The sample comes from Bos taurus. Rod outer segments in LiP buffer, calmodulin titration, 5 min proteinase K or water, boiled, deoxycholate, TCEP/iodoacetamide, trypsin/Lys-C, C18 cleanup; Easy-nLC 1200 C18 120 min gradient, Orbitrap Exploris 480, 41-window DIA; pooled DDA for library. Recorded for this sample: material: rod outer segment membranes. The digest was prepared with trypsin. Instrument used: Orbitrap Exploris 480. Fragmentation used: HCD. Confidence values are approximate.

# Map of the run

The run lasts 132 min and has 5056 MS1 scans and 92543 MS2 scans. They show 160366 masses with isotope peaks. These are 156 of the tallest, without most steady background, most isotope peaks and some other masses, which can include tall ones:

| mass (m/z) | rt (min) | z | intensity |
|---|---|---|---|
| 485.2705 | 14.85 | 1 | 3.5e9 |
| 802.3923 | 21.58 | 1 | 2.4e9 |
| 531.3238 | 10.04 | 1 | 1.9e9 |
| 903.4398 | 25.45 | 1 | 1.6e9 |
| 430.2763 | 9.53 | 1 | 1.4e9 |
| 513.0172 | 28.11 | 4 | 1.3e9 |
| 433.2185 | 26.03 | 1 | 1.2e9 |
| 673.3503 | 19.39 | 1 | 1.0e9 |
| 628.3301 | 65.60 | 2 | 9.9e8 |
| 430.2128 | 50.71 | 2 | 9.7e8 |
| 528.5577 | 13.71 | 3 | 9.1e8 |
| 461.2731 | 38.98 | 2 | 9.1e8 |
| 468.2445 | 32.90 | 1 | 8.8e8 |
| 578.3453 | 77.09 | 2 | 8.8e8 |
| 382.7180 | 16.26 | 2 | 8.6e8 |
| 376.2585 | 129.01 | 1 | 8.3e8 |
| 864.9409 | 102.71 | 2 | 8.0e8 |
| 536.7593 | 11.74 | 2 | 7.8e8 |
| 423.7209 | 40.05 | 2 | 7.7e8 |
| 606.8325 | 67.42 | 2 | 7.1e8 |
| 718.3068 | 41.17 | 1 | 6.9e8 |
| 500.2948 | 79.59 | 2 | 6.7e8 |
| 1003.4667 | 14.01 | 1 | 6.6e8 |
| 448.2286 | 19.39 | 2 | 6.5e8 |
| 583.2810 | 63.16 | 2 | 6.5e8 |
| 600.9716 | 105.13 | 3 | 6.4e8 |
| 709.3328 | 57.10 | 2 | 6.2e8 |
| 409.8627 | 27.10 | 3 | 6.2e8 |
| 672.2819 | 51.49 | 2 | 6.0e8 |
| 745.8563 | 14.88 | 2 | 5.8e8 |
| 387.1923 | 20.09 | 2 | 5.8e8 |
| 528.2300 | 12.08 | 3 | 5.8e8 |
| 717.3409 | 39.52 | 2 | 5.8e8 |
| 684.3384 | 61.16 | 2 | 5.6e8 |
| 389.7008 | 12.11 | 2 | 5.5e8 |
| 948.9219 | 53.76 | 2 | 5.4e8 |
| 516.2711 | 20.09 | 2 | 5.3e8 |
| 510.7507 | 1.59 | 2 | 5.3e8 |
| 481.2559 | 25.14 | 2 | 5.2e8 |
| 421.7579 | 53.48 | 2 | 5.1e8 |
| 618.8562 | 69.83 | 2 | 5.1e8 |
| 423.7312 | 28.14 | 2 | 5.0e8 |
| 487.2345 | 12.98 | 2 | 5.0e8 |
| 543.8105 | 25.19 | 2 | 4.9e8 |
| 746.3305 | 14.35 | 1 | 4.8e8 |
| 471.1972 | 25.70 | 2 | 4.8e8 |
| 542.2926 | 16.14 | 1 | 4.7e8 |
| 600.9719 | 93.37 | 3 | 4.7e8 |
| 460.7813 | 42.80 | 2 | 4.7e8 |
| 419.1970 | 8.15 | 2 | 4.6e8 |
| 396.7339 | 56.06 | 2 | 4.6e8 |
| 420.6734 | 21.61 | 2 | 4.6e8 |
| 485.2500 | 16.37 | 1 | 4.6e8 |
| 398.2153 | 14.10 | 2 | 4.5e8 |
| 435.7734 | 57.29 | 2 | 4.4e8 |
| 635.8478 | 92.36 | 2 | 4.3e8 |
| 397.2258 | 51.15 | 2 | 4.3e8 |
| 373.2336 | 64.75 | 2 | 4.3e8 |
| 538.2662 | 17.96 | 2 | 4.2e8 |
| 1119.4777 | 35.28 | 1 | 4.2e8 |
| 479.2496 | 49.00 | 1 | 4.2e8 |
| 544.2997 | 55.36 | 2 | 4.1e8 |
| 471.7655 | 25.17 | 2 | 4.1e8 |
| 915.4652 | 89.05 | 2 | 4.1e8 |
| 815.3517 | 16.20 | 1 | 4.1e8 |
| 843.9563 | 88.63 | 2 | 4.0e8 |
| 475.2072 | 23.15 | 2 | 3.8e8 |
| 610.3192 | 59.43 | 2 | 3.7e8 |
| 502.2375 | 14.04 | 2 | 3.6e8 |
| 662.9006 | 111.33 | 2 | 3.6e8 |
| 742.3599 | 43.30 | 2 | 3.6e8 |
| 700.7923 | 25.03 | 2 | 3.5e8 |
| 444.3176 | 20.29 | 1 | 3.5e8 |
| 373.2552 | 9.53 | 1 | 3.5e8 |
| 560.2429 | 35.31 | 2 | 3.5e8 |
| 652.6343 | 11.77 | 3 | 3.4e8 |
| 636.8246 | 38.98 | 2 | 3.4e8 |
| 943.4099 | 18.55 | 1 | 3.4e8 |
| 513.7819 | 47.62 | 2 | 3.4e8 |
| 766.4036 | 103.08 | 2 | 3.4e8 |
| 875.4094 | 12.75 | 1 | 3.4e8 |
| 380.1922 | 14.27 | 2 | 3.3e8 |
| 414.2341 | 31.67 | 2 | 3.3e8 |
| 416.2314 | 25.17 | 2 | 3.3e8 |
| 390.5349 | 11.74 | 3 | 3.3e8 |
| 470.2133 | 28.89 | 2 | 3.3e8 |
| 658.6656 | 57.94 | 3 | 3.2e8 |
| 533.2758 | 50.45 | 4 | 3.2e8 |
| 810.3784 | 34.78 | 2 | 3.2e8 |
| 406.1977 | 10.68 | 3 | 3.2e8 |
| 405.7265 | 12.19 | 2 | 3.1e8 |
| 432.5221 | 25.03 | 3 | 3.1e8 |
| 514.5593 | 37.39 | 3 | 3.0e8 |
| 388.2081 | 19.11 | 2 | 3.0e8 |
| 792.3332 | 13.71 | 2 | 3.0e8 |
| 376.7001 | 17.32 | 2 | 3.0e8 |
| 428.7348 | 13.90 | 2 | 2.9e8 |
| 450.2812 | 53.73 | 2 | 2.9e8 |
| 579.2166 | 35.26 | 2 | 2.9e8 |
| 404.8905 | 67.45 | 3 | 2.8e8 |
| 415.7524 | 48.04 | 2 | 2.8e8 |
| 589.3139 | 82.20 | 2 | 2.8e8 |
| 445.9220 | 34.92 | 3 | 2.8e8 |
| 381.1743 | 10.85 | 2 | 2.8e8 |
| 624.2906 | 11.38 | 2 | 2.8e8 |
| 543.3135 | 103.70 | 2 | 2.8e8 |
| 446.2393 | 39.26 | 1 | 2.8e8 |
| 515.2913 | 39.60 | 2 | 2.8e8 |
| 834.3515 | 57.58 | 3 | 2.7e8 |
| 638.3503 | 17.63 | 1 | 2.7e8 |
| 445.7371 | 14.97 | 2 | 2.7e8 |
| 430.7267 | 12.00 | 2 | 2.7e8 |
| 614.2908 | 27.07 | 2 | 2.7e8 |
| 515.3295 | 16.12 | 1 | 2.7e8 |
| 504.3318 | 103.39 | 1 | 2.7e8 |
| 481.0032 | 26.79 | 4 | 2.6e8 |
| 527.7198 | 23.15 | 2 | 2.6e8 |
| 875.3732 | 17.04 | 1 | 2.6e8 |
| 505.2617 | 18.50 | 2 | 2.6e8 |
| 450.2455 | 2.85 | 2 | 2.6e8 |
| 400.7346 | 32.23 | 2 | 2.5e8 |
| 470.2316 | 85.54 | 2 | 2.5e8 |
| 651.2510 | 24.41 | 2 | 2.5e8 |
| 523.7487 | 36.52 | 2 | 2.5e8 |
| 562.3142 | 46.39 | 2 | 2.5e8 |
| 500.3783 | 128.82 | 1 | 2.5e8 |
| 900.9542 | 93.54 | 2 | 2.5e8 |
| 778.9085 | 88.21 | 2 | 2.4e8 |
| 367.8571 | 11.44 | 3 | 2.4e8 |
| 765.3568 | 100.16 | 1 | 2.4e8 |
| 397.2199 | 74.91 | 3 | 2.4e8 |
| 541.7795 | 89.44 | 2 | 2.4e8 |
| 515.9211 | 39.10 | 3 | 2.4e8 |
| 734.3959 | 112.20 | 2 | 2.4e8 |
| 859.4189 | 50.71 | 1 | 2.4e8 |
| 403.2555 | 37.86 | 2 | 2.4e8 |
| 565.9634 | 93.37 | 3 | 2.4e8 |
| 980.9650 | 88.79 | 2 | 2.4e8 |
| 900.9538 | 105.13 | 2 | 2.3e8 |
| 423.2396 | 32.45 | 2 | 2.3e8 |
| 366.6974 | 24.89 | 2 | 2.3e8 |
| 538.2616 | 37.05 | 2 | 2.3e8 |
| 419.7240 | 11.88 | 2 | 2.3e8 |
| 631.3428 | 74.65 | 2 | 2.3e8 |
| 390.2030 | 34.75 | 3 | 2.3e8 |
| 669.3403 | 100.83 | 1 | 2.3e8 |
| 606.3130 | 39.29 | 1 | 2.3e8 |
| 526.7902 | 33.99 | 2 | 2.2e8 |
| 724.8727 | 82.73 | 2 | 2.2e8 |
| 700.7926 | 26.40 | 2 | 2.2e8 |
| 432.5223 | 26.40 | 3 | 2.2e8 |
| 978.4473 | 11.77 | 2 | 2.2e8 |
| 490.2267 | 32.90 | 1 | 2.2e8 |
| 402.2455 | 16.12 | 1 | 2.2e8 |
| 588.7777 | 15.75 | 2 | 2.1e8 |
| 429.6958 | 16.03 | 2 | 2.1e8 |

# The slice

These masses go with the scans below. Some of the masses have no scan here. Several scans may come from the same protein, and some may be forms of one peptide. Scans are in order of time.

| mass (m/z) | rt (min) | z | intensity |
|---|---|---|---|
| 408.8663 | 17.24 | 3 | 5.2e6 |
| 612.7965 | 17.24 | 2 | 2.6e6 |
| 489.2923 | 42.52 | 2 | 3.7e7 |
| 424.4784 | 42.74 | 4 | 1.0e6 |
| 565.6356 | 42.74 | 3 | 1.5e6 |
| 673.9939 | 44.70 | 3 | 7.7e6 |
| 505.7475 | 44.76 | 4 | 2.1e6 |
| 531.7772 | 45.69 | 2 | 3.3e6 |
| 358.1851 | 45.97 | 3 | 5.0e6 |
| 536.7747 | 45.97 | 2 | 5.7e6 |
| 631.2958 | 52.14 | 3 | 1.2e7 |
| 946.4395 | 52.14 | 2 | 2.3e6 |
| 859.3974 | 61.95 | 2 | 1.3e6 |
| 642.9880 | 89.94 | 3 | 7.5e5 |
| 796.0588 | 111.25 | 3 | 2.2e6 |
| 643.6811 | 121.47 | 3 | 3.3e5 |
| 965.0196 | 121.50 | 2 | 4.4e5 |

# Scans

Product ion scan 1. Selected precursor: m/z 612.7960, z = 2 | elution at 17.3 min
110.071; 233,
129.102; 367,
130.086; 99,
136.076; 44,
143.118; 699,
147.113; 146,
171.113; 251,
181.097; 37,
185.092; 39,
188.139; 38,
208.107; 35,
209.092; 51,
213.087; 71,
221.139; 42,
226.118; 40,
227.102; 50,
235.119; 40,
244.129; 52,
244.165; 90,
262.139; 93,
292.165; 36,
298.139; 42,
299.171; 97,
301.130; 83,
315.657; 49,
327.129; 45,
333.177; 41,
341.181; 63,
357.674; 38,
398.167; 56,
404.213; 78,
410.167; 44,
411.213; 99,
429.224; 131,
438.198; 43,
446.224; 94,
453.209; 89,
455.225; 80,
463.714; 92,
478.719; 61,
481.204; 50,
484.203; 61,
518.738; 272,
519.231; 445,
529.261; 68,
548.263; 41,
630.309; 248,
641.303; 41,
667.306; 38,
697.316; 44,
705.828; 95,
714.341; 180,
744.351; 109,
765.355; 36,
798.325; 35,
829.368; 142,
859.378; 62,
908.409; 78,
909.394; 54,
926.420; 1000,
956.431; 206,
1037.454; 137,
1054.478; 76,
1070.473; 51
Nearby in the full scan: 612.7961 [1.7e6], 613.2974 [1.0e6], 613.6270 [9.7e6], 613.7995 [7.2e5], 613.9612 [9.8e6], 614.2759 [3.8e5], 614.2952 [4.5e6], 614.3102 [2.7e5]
Ions assigned: 147.113 (y1 +K); 262.139 (y2 +D); 333.177 (y3 +A); 548.263 (y5 +TN); 926.420 (y8 +NTY); 463.714 (y8++); 1054.478 (y9 +Q); 171.113 (b2 +VA); 299.171 (b3 +Q); 129.102 (y1-H2O); 130.086 (y1-NH3); 244.129 (y2-H2O); 908.409 (y8-H2O); 909.394 (y8-NH3); 1037.454 (y9-NH3); 518.738 (y9-H2O++); 519.231 (y9-NH3++); 143.118 (a2); 136.076 (immonium Y)
Proposed peptide: VAQNTYTNADK
Certainty: 99%
Source protein: non-specific serine/threonine protein kinase (TRIO, A0AAA9RWB8)

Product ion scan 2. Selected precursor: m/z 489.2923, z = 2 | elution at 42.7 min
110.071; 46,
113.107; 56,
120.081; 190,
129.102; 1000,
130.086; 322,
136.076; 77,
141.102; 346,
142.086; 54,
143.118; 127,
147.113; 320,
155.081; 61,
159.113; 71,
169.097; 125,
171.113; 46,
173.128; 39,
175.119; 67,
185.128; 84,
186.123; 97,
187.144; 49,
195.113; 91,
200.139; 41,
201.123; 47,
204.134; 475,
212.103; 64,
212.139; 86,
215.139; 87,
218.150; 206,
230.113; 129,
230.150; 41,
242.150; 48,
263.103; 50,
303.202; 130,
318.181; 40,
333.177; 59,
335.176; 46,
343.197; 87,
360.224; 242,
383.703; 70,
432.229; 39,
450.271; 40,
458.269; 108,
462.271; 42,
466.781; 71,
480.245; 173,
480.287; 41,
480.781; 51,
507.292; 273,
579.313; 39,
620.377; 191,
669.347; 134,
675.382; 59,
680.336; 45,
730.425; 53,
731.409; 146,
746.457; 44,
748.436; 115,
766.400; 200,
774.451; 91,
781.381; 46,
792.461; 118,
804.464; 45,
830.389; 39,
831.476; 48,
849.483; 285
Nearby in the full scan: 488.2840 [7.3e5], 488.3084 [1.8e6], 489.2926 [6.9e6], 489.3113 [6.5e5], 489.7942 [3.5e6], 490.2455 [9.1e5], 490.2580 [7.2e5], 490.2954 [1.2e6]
Ions assigned: 147.113 (y1 +K); 360.224 (y3 +VN); 507.292 (y4 +F); 171.113 (b2 +AV); 242.150 (b3 +A); 343.197 (b4 +T); 831.476 (b8); 129.102 (y1-H2O); 130.086 (y1-NH3); 143.118 (a2); 480.287 (parent-H2O++); 480.781 (parent-NH3++); 120.081 (immonium F)
Proposed peptide: AVATKFVNK
Certainty: 75%
Source protein: non-specific serine/threonine protein kinase (TRIO, A0AAA9RWB8), if the peptide is right

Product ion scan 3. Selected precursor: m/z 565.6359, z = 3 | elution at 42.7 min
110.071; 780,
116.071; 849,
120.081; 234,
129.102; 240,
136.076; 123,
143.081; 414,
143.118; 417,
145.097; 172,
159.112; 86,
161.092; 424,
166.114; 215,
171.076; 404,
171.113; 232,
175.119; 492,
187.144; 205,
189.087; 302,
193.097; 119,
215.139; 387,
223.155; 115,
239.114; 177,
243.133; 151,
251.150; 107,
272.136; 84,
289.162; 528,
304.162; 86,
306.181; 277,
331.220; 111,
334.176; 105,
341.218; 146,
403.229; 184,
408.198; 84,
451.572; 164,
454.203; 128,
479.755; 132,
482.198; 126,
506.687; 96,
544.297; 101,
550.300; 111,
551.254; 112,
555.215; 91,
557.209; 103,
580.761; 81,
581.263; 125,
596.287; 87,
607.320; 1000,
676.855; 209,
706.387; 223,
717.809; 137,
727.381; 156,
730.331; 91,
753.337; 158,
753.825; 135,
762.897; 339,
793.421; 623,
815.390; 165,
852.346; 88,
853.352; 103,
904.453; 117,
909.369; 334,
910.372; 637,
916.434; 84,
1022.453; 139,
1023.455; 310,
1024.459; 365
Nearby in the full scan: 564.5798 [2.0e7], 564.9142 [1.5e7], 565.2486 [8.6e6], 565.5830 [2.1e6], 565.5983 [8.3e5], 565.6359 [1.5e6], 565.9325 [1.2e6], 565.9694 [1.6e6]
Ions assigned: 175.119 (y1 +R); 331.220 (y2 +R); 166.114 (y2++); 544.297 (y9++); 676.855 (y11++ +HQ); 727.381 (y12++ +T); 762.897 (y13++ +A); 171.113 (b2 +AV); 243.133 (y4-H2O++); 143.118 (a2); 110.071 (immonium H)
Proposed peptide: AVATHQITQLEGDRR
Certainty: 90%
Source protein: Syntaxin-8 (STX8, Q3T075)

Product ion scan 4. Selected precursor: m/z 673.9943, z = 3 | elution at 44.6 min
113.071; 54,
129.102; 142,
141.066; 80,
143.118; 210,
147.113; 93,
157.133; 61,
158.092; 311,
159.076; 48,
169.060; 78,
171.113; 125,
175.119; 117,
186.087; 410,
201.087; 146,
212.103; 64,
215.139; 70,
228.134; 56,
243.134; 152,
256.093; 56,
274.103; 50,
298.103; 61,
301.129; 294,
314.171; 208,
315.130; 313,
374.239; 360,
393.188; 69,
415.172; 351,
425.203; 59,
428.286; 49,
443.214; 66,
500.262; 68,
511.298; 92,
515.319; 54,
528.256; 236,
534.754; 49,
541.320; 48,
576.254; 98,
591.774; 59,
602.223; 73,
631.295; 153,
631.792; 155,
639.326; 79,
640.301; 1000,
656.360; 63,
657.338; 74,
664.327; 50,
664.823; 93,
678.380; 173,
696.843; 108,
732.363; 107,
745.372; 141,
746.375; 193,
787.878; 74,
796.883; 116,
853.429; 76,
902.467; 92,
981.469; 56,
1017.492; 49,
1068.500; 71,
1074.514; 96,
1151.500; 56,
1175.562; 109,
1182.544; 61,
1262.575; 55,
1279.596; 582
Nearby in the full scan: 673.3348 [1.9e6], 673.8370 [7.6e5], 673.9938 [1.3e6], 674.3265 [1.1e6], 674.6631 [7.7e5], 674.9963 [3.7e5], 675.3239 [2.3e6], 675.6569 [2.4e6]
Ions assigned: 147.113 (y1 +K); 541.320 (y4 +THR); 678.380 (y5 +H); 981.469 (y8 +GMD); 1068.500 (y9 +S); 534.754 (y9++); 1182.544 (y10 +N); 591.774 (y10++); 1279.596 (y11 +P); 640.301 (y11++); 696.843 (y12++ +I); 732.363 (y13++ +A); 796.883 (y14++ +E); 853.429 (y15++ +L); 186.087 (b2 +NA); 315.130 (b3 +E); 129.102 (y1-H2O); 1262.575 (y11-NH3); 631.295 (y11-H2O++); 631.792 (y11-NH3++); 787.878 (y14-H2O++); 169.060 (b2-NH3); 298.103 (b3-NH3); 158.092 (a2); 201.087 (internal AE); 212.103 (internal PN); 215.139 (internal EL-CO); 243.134 (internal EL); 314.171 (internal AEL); 443.214 (internal AELE); 602.223 (internal PNSGMD)
Proposed peptide: NAELEAIPNSGMDHTHRK
Certainty: 99%
Source protein: Choline transporter-like protein (SLC44A1, A0AAA9T4C9)

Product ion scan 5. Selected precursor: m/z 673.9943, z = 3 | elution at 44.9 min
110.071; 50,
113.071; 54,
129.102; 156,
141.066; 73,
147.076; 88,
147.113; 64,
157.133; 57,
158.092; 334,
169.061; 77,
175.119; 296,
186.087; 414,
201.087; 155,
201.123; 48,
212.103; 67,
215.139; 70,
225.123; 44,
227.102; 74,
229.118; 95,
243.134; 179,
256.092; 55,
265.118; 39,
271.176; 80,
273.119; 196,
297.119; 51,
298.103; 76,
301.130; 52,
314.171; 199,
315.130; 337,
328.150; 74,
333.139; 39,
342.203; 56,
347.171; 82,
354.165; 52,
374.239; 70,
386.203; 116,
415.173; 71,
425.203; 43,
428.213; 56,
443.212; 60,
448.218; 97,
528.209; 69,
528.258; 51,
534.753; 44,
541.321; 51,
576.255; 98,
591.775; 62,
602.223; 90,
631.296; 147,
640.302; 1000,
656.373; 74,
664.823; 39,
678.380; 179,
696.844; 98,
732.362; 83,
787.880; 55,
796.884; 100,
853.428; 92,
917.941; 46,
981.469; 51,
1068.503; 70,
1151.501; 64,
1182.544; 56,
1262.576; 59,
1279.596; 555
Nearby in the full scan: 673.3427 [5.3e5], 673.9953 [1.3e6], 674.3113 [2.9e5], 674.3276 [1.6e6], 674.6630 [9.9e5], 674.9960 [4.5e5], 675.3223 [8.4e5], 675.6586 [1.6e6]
The same precursor as scan 4 and at about the same time. Shared peaks include that scan's y10, y10++, y11, y11++, y12++, y13++, y14++ and y15++.
Ions assigned: 147.113 (y1 +K); 541.321 (y4 +THR); 678.380 (y5 +H); 981.469 (y8 +GMD); 1068.503 (y9 +S); 534.753 (y9++); 1182.544 (y10 +N); 591.775 (y10++); 1279.596 (y11 +P); 640.302 (y11++); 696.844 (y12++ +I); 732.362 (y13++ +A); 796.884 (y14++ +E); 853.428 (y15++ +L); 917.941 (y16++ +E); 186.087 (b2 +NA); 315.130 (b3 +E); 428.213 (b4 +L); 129.102 (y1-H2O); 1262.576 (y11-NH3); 631.296 (y11-H2O++); 787.880 (y14-H2O++); 169.061 (b2-NH3); 297.119 (b3-H2O); 298.103 (b3-NH3); 158.092 (a2); 201.087 (internal AE); 212.103 (internal PN); 215.139 (internal EL-CO); 225.123 (internal EL-H2O); 243.134 (internal EL); 314.171 (internal AEL); 443.212 (internal AELE); 602.223 (internal PNSGMD); 110.071 (immonium H)
Proposed peptide: NAELEAIPNSGMDHTHRK
Certainty: 99%
Source protein: Choline transporter-like protein (SLC44A1, A0AAA9T4C9)

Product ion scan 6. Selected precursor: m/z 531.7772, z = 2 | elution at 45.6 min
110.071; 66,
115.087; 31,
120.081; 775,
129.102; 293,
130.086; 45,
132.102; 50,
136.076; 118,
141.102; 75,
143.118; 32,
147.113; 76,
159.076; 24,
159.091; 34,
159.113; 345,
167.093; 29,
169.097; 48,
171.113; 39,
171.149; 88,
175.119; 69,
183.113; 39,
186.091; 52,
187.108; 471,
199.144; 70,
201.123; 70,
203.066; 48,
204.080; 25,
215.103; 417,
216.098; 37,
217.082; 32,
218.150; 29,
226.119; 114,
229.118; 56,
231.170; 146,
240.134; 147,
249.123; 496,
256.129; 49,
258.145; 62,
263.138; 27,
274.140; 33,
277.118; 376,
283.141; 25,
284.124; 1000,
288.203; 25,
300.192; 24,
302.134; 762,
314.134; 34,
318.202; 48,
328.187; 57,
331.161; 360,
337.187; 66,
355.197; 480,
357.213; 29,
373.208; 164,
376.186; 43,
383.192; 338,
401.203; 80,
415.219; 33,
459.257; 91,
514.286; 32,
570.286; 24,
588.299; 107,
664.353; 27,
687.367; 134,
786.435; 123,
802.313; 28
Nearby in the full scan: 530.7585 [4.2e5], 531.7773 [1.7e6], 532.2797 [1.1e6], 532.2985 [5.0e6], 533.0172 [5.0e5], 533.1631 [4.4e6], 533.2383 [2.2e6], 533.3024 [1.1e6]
Ions assigned: 331.161 (y3 +PQS); 459.257 (y4 +K); 588.299 (y5 +E); 687.367 (y6 +V); 786.435 (y7 +V); 277.118 (b2 +FE); 376.186 (b3 +V); 216.098 (y2-H2O); 217.082 (y2-NH3); 314.134 (y3-NH3); 570.286 (y5-H2O); 249.123 (a2); 328.187 (internal EVV); 337.187 (internal EKP-H2O); 355.197 (internal EKP); 357.213 (internal VEK); 120.081 (immonium F)
Proposed peptide: FEVVEKPQS
Certainty: 99%
Source protein: ATP synthase peripheral stalk subunit F6, mitochondrial (ATP5PF, P02721)

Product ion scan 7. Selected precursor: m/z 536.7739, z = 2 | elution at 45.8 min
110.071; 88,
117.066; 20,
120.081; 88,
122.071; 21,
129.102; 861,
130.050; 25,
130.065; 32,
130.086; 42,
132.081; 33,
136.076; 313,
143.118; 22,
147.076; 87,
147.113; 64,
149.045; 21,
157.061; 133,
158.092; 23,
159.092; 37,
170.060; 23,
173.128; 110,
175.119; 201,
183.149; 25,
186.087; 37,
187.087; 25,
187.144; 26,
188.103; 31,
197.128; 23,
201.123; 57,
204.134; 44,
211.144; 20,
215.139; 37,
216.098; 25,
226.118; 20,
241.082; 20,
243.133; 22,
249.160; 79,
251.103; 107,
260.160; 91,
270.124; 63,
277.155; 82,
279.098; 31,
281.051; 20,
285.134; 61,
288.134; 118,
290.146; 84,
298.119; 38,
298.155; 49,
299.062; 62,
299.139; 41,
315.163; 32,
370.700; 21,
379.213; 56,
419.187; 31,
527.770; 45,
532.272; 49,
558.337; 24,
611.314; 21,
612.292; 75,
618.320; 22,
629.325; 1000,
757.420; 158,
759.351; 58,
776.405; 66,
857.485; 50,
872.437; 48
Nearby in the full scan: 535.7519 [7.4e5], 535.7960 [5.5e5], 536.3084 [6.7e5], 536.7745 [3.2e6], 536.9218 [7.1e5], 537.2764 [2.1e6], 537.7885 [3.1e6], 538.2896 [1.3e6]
Ions assigned: 175.119 (y1 +R); 290.146 (y2 +D); 419.187 (y3 +E); 532.272 (y4 +L); 629.325 (y5 +P); 315.163 (y5++); 757.420 (y6 +K); 379.213 (y6++); 158.092 (y1-NH3); 611.314 (y5-H2O); 370.700 (y6-NH3++); 298.119 (b2-H2O); 288.134 (a2); 527.770 (parent-H2O++); 159.092 (immonium W)
Proposed peptide: EWKPLEDR
Certainty: 99%
Source protein: Choline transporter-like protein (SLC44A1, A0AAA9T4C9)

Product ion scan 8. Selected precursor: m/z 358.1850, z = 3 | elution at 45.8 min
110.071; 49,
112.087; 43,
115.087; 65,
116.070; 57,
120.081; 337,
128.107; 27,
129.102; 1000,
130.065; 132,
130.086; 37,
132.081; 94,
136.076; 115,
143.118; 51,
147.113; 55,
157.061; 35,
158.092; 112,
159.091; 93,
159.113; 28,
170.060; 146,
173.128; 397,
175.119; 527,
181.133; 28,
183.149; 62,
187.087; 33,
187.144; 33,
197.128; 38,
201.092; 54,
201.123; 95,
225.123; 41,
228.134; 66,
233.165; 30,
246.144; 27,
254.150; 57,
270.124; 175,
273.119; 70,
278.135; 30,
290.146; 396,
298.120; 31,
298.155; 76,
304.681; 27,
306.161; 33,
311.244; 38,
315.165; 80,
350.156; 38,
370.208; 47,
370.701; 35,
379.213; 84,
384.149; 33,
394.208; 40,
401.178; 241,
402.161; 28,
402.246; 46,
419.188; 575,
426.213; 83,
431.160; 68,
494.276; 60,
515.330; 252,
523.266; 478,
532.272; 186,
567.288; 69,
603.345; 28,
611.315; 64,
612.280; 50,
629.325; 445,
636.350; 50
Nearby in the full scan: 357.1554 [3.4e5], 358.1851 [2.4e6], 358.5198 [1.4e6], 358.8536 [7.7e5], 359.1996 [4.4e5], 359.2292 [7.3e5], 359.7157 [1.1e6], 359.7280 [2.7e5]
Same neutral mass as scan 7, in a different charge state and at about the same time. Shared peaks include that scan's y1, y2, y3, y4, y5, y5++ and y6++.
Ions assigned: 175.119 (y1 +R); 290.146 (y2 +D); 419.188 (y3 +E); 532.272 (y4 +L); 629.325 (y5 +P); 315.165 (y5++); 379.213 (y6++ +K); 158.092 (y1-NH3); 273.119 (y2-NH3); 401.178 (y3-H2O); 402.161 (y3-NH3); 201.092 (y3-H2O++); 611.315 (y5-H2O); 306.161 (y5-H2O++); 370.208 (y6-H2O++); 370.701 (y6-NH3++); 298.120 (b2-H2O); 426.213 (b3-H2O); 523.266 (b4-H2O); 636.350 (b5-H2O); 112.087 (immonium R-NH3); 159.091 (immonium W)
Proposed peptide: EWKPLEDR
Certainty: 99%
Source protein: Choline transporter-like protein (SLC44A1, A0AAA9T4C9)

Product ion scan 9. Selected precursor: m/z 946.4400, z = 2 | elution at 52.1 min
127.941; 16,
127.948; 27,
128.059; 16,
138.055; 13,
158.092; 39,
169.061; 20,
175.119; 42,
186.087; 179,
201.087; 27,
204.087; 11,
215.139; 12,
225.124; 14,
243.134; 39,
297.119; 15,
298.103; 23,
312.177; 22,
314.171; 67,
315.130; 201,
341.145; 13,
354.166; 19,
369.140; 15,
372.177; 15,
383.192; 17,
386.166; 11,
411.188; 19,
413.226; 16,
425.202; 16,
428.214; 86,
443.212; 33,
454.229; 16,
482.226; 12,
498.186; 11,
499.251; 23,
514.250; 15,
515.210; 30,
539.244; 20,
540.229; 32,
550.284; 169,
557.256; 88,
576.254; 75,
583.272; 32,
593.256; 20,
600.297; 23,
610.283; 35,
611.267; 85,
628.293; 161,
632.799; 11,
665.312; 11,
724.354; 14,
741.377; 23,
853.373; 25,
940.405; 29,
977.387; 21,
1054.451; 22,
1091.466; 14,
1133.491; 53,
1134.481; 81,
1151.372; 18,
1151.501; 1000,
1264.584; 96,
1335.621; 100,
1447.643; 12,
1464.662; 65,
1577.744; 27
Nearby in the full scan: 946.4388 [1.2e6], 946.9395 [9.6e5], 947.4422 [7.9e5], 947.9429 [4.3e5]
Relative to scan 4, this peptide measures about 128.10 Da lighter. Shared peaks include scan 4's b2 and b3. Shifted by that mass: that scan's y4 to 413.226 (y3 here), y5 to 550.284 (y4 here), y8 to 853.373 (y7 here), y9 to 940.405 (y8 here), y10 to 1054.451 (y9 here).
Ions assigned: 175.119 (y1 +R); 312.177 (y2 +H); 413.226 (y3 +T); 550.284 (y4 +H); 665.312 (y5 +D); 853.373 (y7 +GM); 940.405 (y8 +S); 1054.451 (y9 +N); 1151.501 (y10 +P); 576.254 (y10++); 1264.584 (y11 +I); 632.799 (y11++); 1335.621 (y12 +A); 1464.662 (y13 +E); 1577.744 (y14 +L); 186.087 (b2 +NA); 315.130 (b3 +E); 428.214 (b4 +L); 557.256 (b5 +E); 628.293 (b6 +A); 741.377 (b7 +I); 1133.491 (y10-H2O); 1134.481 (y10-NH3); 1447.643 (y13-NH3); 169.061 (b2-NH3); 297.119 (b3-H2O); 298.103 (b3-NH3); 411.188 (b4-NH3); 539.244 (b5-H2O); 540.229 (b5-NH3); 610.283 (b6-H2O); 611.267 (b6-NH3); 724.354 (b7-NH3); 158.092 (a2); 600.297 (a6); 201.087 (internal AE); 215.139 (internal EL-CO); 225.124 (internal EL-H2O); 243.134 (internal EL); 314.171 (internal AEL); 354.166 (internal ELE-H2O); 372.177 (internal ELE); 443.212 (internal AELE)
Proposed peptide: NAELEAIPNSGMDHTHR
Certainty: 99%
Source protein: Choline transporter-like protein (SLC44A1, A0AAA9T4C9)

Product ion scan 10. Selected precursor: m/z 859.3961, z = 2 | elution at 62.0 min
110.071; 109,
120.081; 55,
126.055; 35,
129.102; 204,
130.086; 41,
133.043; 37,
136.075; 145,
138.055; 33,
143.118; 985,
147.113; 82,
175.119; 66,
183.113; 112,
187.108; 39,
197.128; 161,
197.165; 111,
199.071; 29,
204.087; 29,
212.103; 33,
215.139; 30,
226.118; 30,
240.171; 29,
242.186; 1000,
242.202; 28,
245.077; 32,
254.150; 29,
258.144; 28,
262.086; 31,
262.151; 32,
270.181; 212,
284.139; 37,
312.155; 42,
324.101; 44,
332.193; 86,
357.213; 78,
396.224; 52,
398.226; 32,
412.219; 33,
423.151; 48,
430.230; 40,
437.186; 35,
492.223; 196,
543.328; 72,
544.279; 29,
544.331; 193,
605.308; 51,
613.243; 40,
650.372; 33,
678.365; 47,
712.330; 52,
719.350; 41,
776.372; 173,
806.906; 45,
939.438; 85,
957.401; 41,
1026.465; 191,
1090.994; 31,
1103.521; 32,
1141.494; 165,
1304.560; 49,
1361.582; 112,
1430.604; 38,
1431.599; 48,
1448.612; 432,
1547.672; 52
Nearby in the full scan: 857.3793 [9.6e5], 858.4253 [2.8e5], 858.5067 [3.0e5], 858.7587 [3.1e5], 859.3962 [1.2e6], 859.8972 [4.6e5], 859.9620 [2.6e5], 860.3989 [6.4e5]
Ions assigned: 147.113 (y1 +K); 332.193 (y3 +GQ); 492.223 (y4 +C[Carbamidomethyl]); 605.308 (y5 +I); 719.350 (y6 +N); 776.372 (y7 +G); 939.438 (y8 +Y); 1026.465 (y9 +S); 1141.494 (y10 +D); 1304.560 (y11 +Y); 1361.582 (y12 +G); 1448.612 (y13 +S); 1547.672 (y14 +V); 270.181 (b2 +[Carbamidomethyl]-LV); 357.213 (b3 +S); 129.102 (y1-H2O); 130.086 (y1-NH3); 258.144 (y2-NH3); 1430.604 (y13-H2O); 396.224 (b4-H2O); 143.118 (a1); 242.186 (a2); 187.108 (internal VS); 423.151 (internal SGYD); 133.043 (immonium C(cam)); 136.075 (immonium Y); 1431.599 (y13-H2O isotope)
Proposed peptide: [Carbamidomethyl]-LVSGYDSYGNIC[Carbamidomethyl]GQK
Certainty: 75%
Source protein: Choline transporter-like protein (SLC44A1, A0AAA9T4C9), if the peptide is right

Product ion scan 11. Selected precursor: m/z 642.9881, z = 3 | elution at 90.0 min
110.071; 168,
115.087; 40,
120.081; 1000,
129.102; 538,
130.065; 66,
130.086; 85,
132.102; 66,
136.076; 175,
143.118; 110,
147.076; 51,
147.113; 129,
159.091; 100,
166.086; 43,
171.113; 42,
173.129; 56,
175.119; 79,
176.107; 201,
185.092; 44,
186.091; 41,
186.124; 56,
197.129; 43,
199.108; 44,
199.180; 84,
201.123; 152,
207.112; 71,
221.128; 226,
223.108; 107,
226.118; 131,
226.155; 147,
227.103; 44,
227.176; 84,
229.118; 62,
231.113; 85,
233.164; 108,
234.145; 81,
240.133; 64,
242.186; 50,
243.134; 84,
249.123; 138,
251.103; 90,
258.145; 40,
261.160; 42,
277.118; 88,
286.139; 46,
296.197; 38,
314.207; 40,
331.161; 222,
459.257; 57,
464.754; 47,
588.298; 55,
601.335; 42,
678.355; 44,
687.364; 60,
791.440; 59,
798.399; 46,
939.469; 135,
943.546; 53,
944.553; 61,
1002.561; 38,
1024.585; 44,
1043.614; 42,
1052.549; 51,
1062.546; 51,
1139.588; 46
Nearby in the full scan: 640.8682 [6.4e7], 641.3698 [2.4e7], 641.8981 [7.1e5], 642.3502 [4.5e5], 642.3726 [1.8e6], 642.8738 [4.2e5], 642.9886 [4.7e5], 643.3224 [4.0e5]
Compared with scan 6, this peptide measures about 864.40 Da heavier. Recurring here: scan 6's y3, y4, y5 and y6.
Ions assigned: 331.161 (y3 +PQS); 459.257 (y4 +K); 588.298 (y5 +E); 687.364 (y6 +V); 1062.546 (y9 +FEV); 249.123 (b2 +FT); 286.139 (y5-NH3++); 231.113 (b2-H2O); 221.128 (a2); 601.335 (internal PKFEV); 120.081 (immonium F)
Proposed peptide: FTFEDPKFEVVEKPQS
Certainty: 90%
Source protein: ATP synthase peripheral stalk subunit F6, mitochondrial (ATP5PF, P02721)

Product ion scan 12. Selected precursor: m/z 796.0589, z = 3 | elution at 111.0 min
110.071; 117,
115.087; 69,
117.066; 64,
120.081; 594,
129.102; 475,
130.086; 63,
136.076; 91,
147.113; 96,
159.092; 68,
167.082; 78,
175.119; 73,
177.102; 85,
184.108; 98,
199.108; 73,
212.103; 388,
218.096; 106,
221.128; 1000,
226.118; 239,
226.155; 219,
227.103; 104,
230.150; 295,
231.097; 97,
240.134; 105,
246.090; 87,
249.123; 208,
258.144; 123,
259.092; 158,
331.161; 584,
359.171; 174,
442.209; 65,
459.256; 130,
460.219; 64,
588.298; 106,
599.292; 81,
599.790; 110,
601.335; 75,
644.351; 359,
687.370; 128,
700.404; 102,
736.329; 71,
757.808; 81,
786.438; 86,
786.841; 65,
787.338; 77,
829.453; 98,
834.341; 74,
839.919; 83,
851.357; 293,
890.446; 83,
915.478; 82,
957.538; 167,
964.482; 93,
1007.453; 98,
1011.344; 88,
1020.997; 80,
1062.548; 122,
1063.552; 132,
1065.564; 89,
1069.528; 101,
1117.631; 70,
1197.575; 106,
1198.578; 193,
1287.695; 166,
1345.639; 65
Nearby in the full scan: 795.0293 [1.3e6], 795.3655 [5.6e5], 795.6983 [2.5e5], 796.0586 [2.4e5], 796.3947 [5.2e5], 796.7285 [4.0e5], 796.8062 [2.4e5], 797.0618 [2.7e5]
Relative to scan 11, this peptide measures about 459.21 Da heavier. Shared peaks include that scan's y3, y4, y5, y6 and y9.
Ions assigned: 331.161 (y3 +PQS); 459.256 (y4 +K); 588.298 (y5 +E); 687.370 (y6 +V); 786.438 (y7 +V); 915.478 (y8 +E); 1062.548 (y9 +F); 1287.695 (y11 +PK); 644.351 (y11++); 839.919 (y14++ +FED); 890.446 (y15++ +T); 1020.997 (y17++ +NF); 1069.528 (y18++ +P); 249.123 (b2 +TF); 460.219 (b4 +PN); 442.209 (b4-H2O); 221.128 (a2); 184.108 (internal PN-CO); 212.103 (internal PN); 226.118 (internal PQ); 226.155 (internal PK); 230.150 (internal EK-CO); 240.134 (internal EK-H2O); 258.144 (internal EK); 359.171 (internal FPN); 601.335 (internal PKFEV); 700.404 (internal PKFEVV); 736.329 (internal PNFTFE); 120.081 (immonium F); 1063.552 (y9 isotope)
Proposed peptide: TFPNFTFEDPKFEVVEKPQS
Certainty: 99%
Source protein: ATP synthase peripheral stalk subunit F6, mitochondrial (ATP5PF, P02721)

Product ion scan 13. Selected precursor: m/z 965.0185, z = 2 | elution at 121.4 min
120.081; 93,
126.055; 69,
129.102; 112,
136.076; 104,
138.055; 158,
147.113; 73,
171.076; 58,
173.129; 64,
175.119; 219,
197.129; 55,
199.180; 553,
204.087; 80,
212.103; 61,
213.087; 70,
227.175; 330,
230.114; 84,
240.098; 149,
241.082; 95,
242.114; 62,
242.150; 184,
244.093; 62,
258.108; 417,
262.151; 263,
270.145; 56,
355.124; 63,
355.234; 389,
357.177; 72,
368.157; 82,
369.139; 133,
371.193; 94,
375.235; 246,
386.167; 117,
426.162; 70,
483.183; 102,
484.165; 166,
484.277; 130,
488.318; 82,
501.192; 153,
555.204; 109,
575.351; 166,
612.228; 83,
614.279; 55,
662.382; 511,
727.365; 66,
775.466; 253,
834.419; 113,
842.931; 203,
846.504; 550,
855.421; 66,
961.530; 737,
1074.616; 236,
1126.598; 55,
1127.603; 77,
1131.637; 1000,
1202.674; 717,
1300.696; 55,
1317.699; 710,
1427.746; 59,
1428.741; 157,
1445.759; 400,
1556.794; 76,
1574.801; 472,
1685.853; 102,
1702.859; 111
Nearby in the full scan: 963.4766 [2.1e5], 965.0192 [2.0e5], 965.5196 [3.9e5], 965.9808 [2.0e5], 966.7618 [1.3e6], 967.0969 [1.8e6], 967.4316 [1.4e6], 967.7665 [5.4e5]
Ions assigned: 175.119 (y1 +R); 262.151 (y2 +S); 375.235 (y3 +I); 488.318 (y4 +I); 575.351 (y5 +S); 662.382 (y6 +S); 775.466 (y7 +L); 846.504 (y8 +A); 961.530 (y9 +D); 1074.616 (y10 +L); 1131.637 (y11 +G); 1202.674 (y12 +A); 1317.699 (y13 +D); 1445.759 (y14 +Q); 1574.801 (y15 +E); 1702.859 (y16 +Q); 227.175 (b2 +II); 355.234 (b3 +Q); 484.277 (b4 +E); 727.365 (b6 +QD); 855.421 (b8 +AG); 1427.746 (y14-H2O); 1428.741 (y14-NH3); 1556.794 (y15-H2O); 842.931 (y16-H2O++); 199.180 (a2); 230.114 (internal QE-CO); 240.098 (internal QE-H2O); 242.150 (internal IQ); 244.093 (internal QD); 258.108 (internal QE); 357.177 (internal DAGL); 368.157 (internal QEQ-H2O); 371.193 (internal IQE); 386.167 (internal QEQ); 501.192 (internal QEQD)
Proposed peptide: IIQEQDAGLDALSSIISR
Certainty: 99%
Source protein: Syntaxin-8 (STX8, Q3T075)

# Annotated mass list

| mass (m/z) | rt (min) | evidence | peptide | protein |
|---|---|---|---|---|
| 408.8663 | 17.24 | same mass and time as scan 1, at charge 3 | VAQNTYTNADK | TRIO |
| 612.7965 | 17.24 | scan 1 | VAQNTYTNADK | TRIO |
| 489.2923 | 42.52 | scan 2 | AVATKFVNK (uncertain) | TRIO, if the peptide is right |
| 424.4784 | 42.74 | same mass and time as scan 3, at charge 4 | AVATHQITQLEGDRR | STX8 |
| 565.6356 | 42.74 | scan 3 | AVATHQITQLEGDRR | STX8 |
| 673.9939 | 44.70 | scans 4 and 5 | NAELEAIPNSGMDHTHRK | SLC44A1 |
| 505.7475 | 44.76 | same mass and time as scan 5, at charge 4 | NAELEAIPNSGMDHTHRK | SLC44A1 |
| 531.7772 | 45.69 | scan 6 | FEVVEKPQS | ATP5PF |
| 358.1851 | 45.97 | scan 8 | EWKPLEDR | SLC44A1 |
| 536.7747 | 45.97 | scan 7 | EWKPLEDR | SLC44A1 |
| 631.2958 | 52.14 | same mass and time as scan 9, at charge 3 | NAELEAIPNSGMDHTHR | SLC44A1 |
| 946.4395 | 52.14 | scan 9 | NAELEAIPNSGMDHTHR | SLC44A1 |
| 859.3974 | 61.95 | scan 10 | [Carbamidomethyl]-LVSGYDSYGNIC[Carbamidomethyl]GQK (uncertain) | SLC44A1, if the peptide is right |
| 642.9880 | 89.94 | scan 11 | FTFEDPKFEVVEKPQS | ATP5PF |
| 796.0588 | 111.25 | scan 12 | TFPNFTFEDPKFEVVEKPQS | ATP5PF |
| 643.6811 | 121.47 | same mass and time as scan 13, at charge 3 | IIQEQDAGLDALSSIISR | STX8 |
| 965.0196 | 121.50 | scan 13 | IIQEQDAGLDALSSIISR | STX8 |

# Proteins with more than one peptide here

- Scans 3 and 13: 2 peptides of Syntaxin-8 (STX8, Q3T075). These scans cover residues 65-79 and 147-164 of its 236 residues.
- Scans 4, 5, 7, 8 and 9: 3 peptides of Choline transporter-like protein (SLC44A1, A0AAA9T4C9). These scans cover residues 43-50 and 99-116 of its 682 residues. Scan 10 may belong here too.
- Scans 6, 11 and 12: 3 peptides of ATP synthase peripheral stalk subunit F6, mitochondrial (ATP5PF, P02721). These scans cover residues 89-108 of its 108 residues.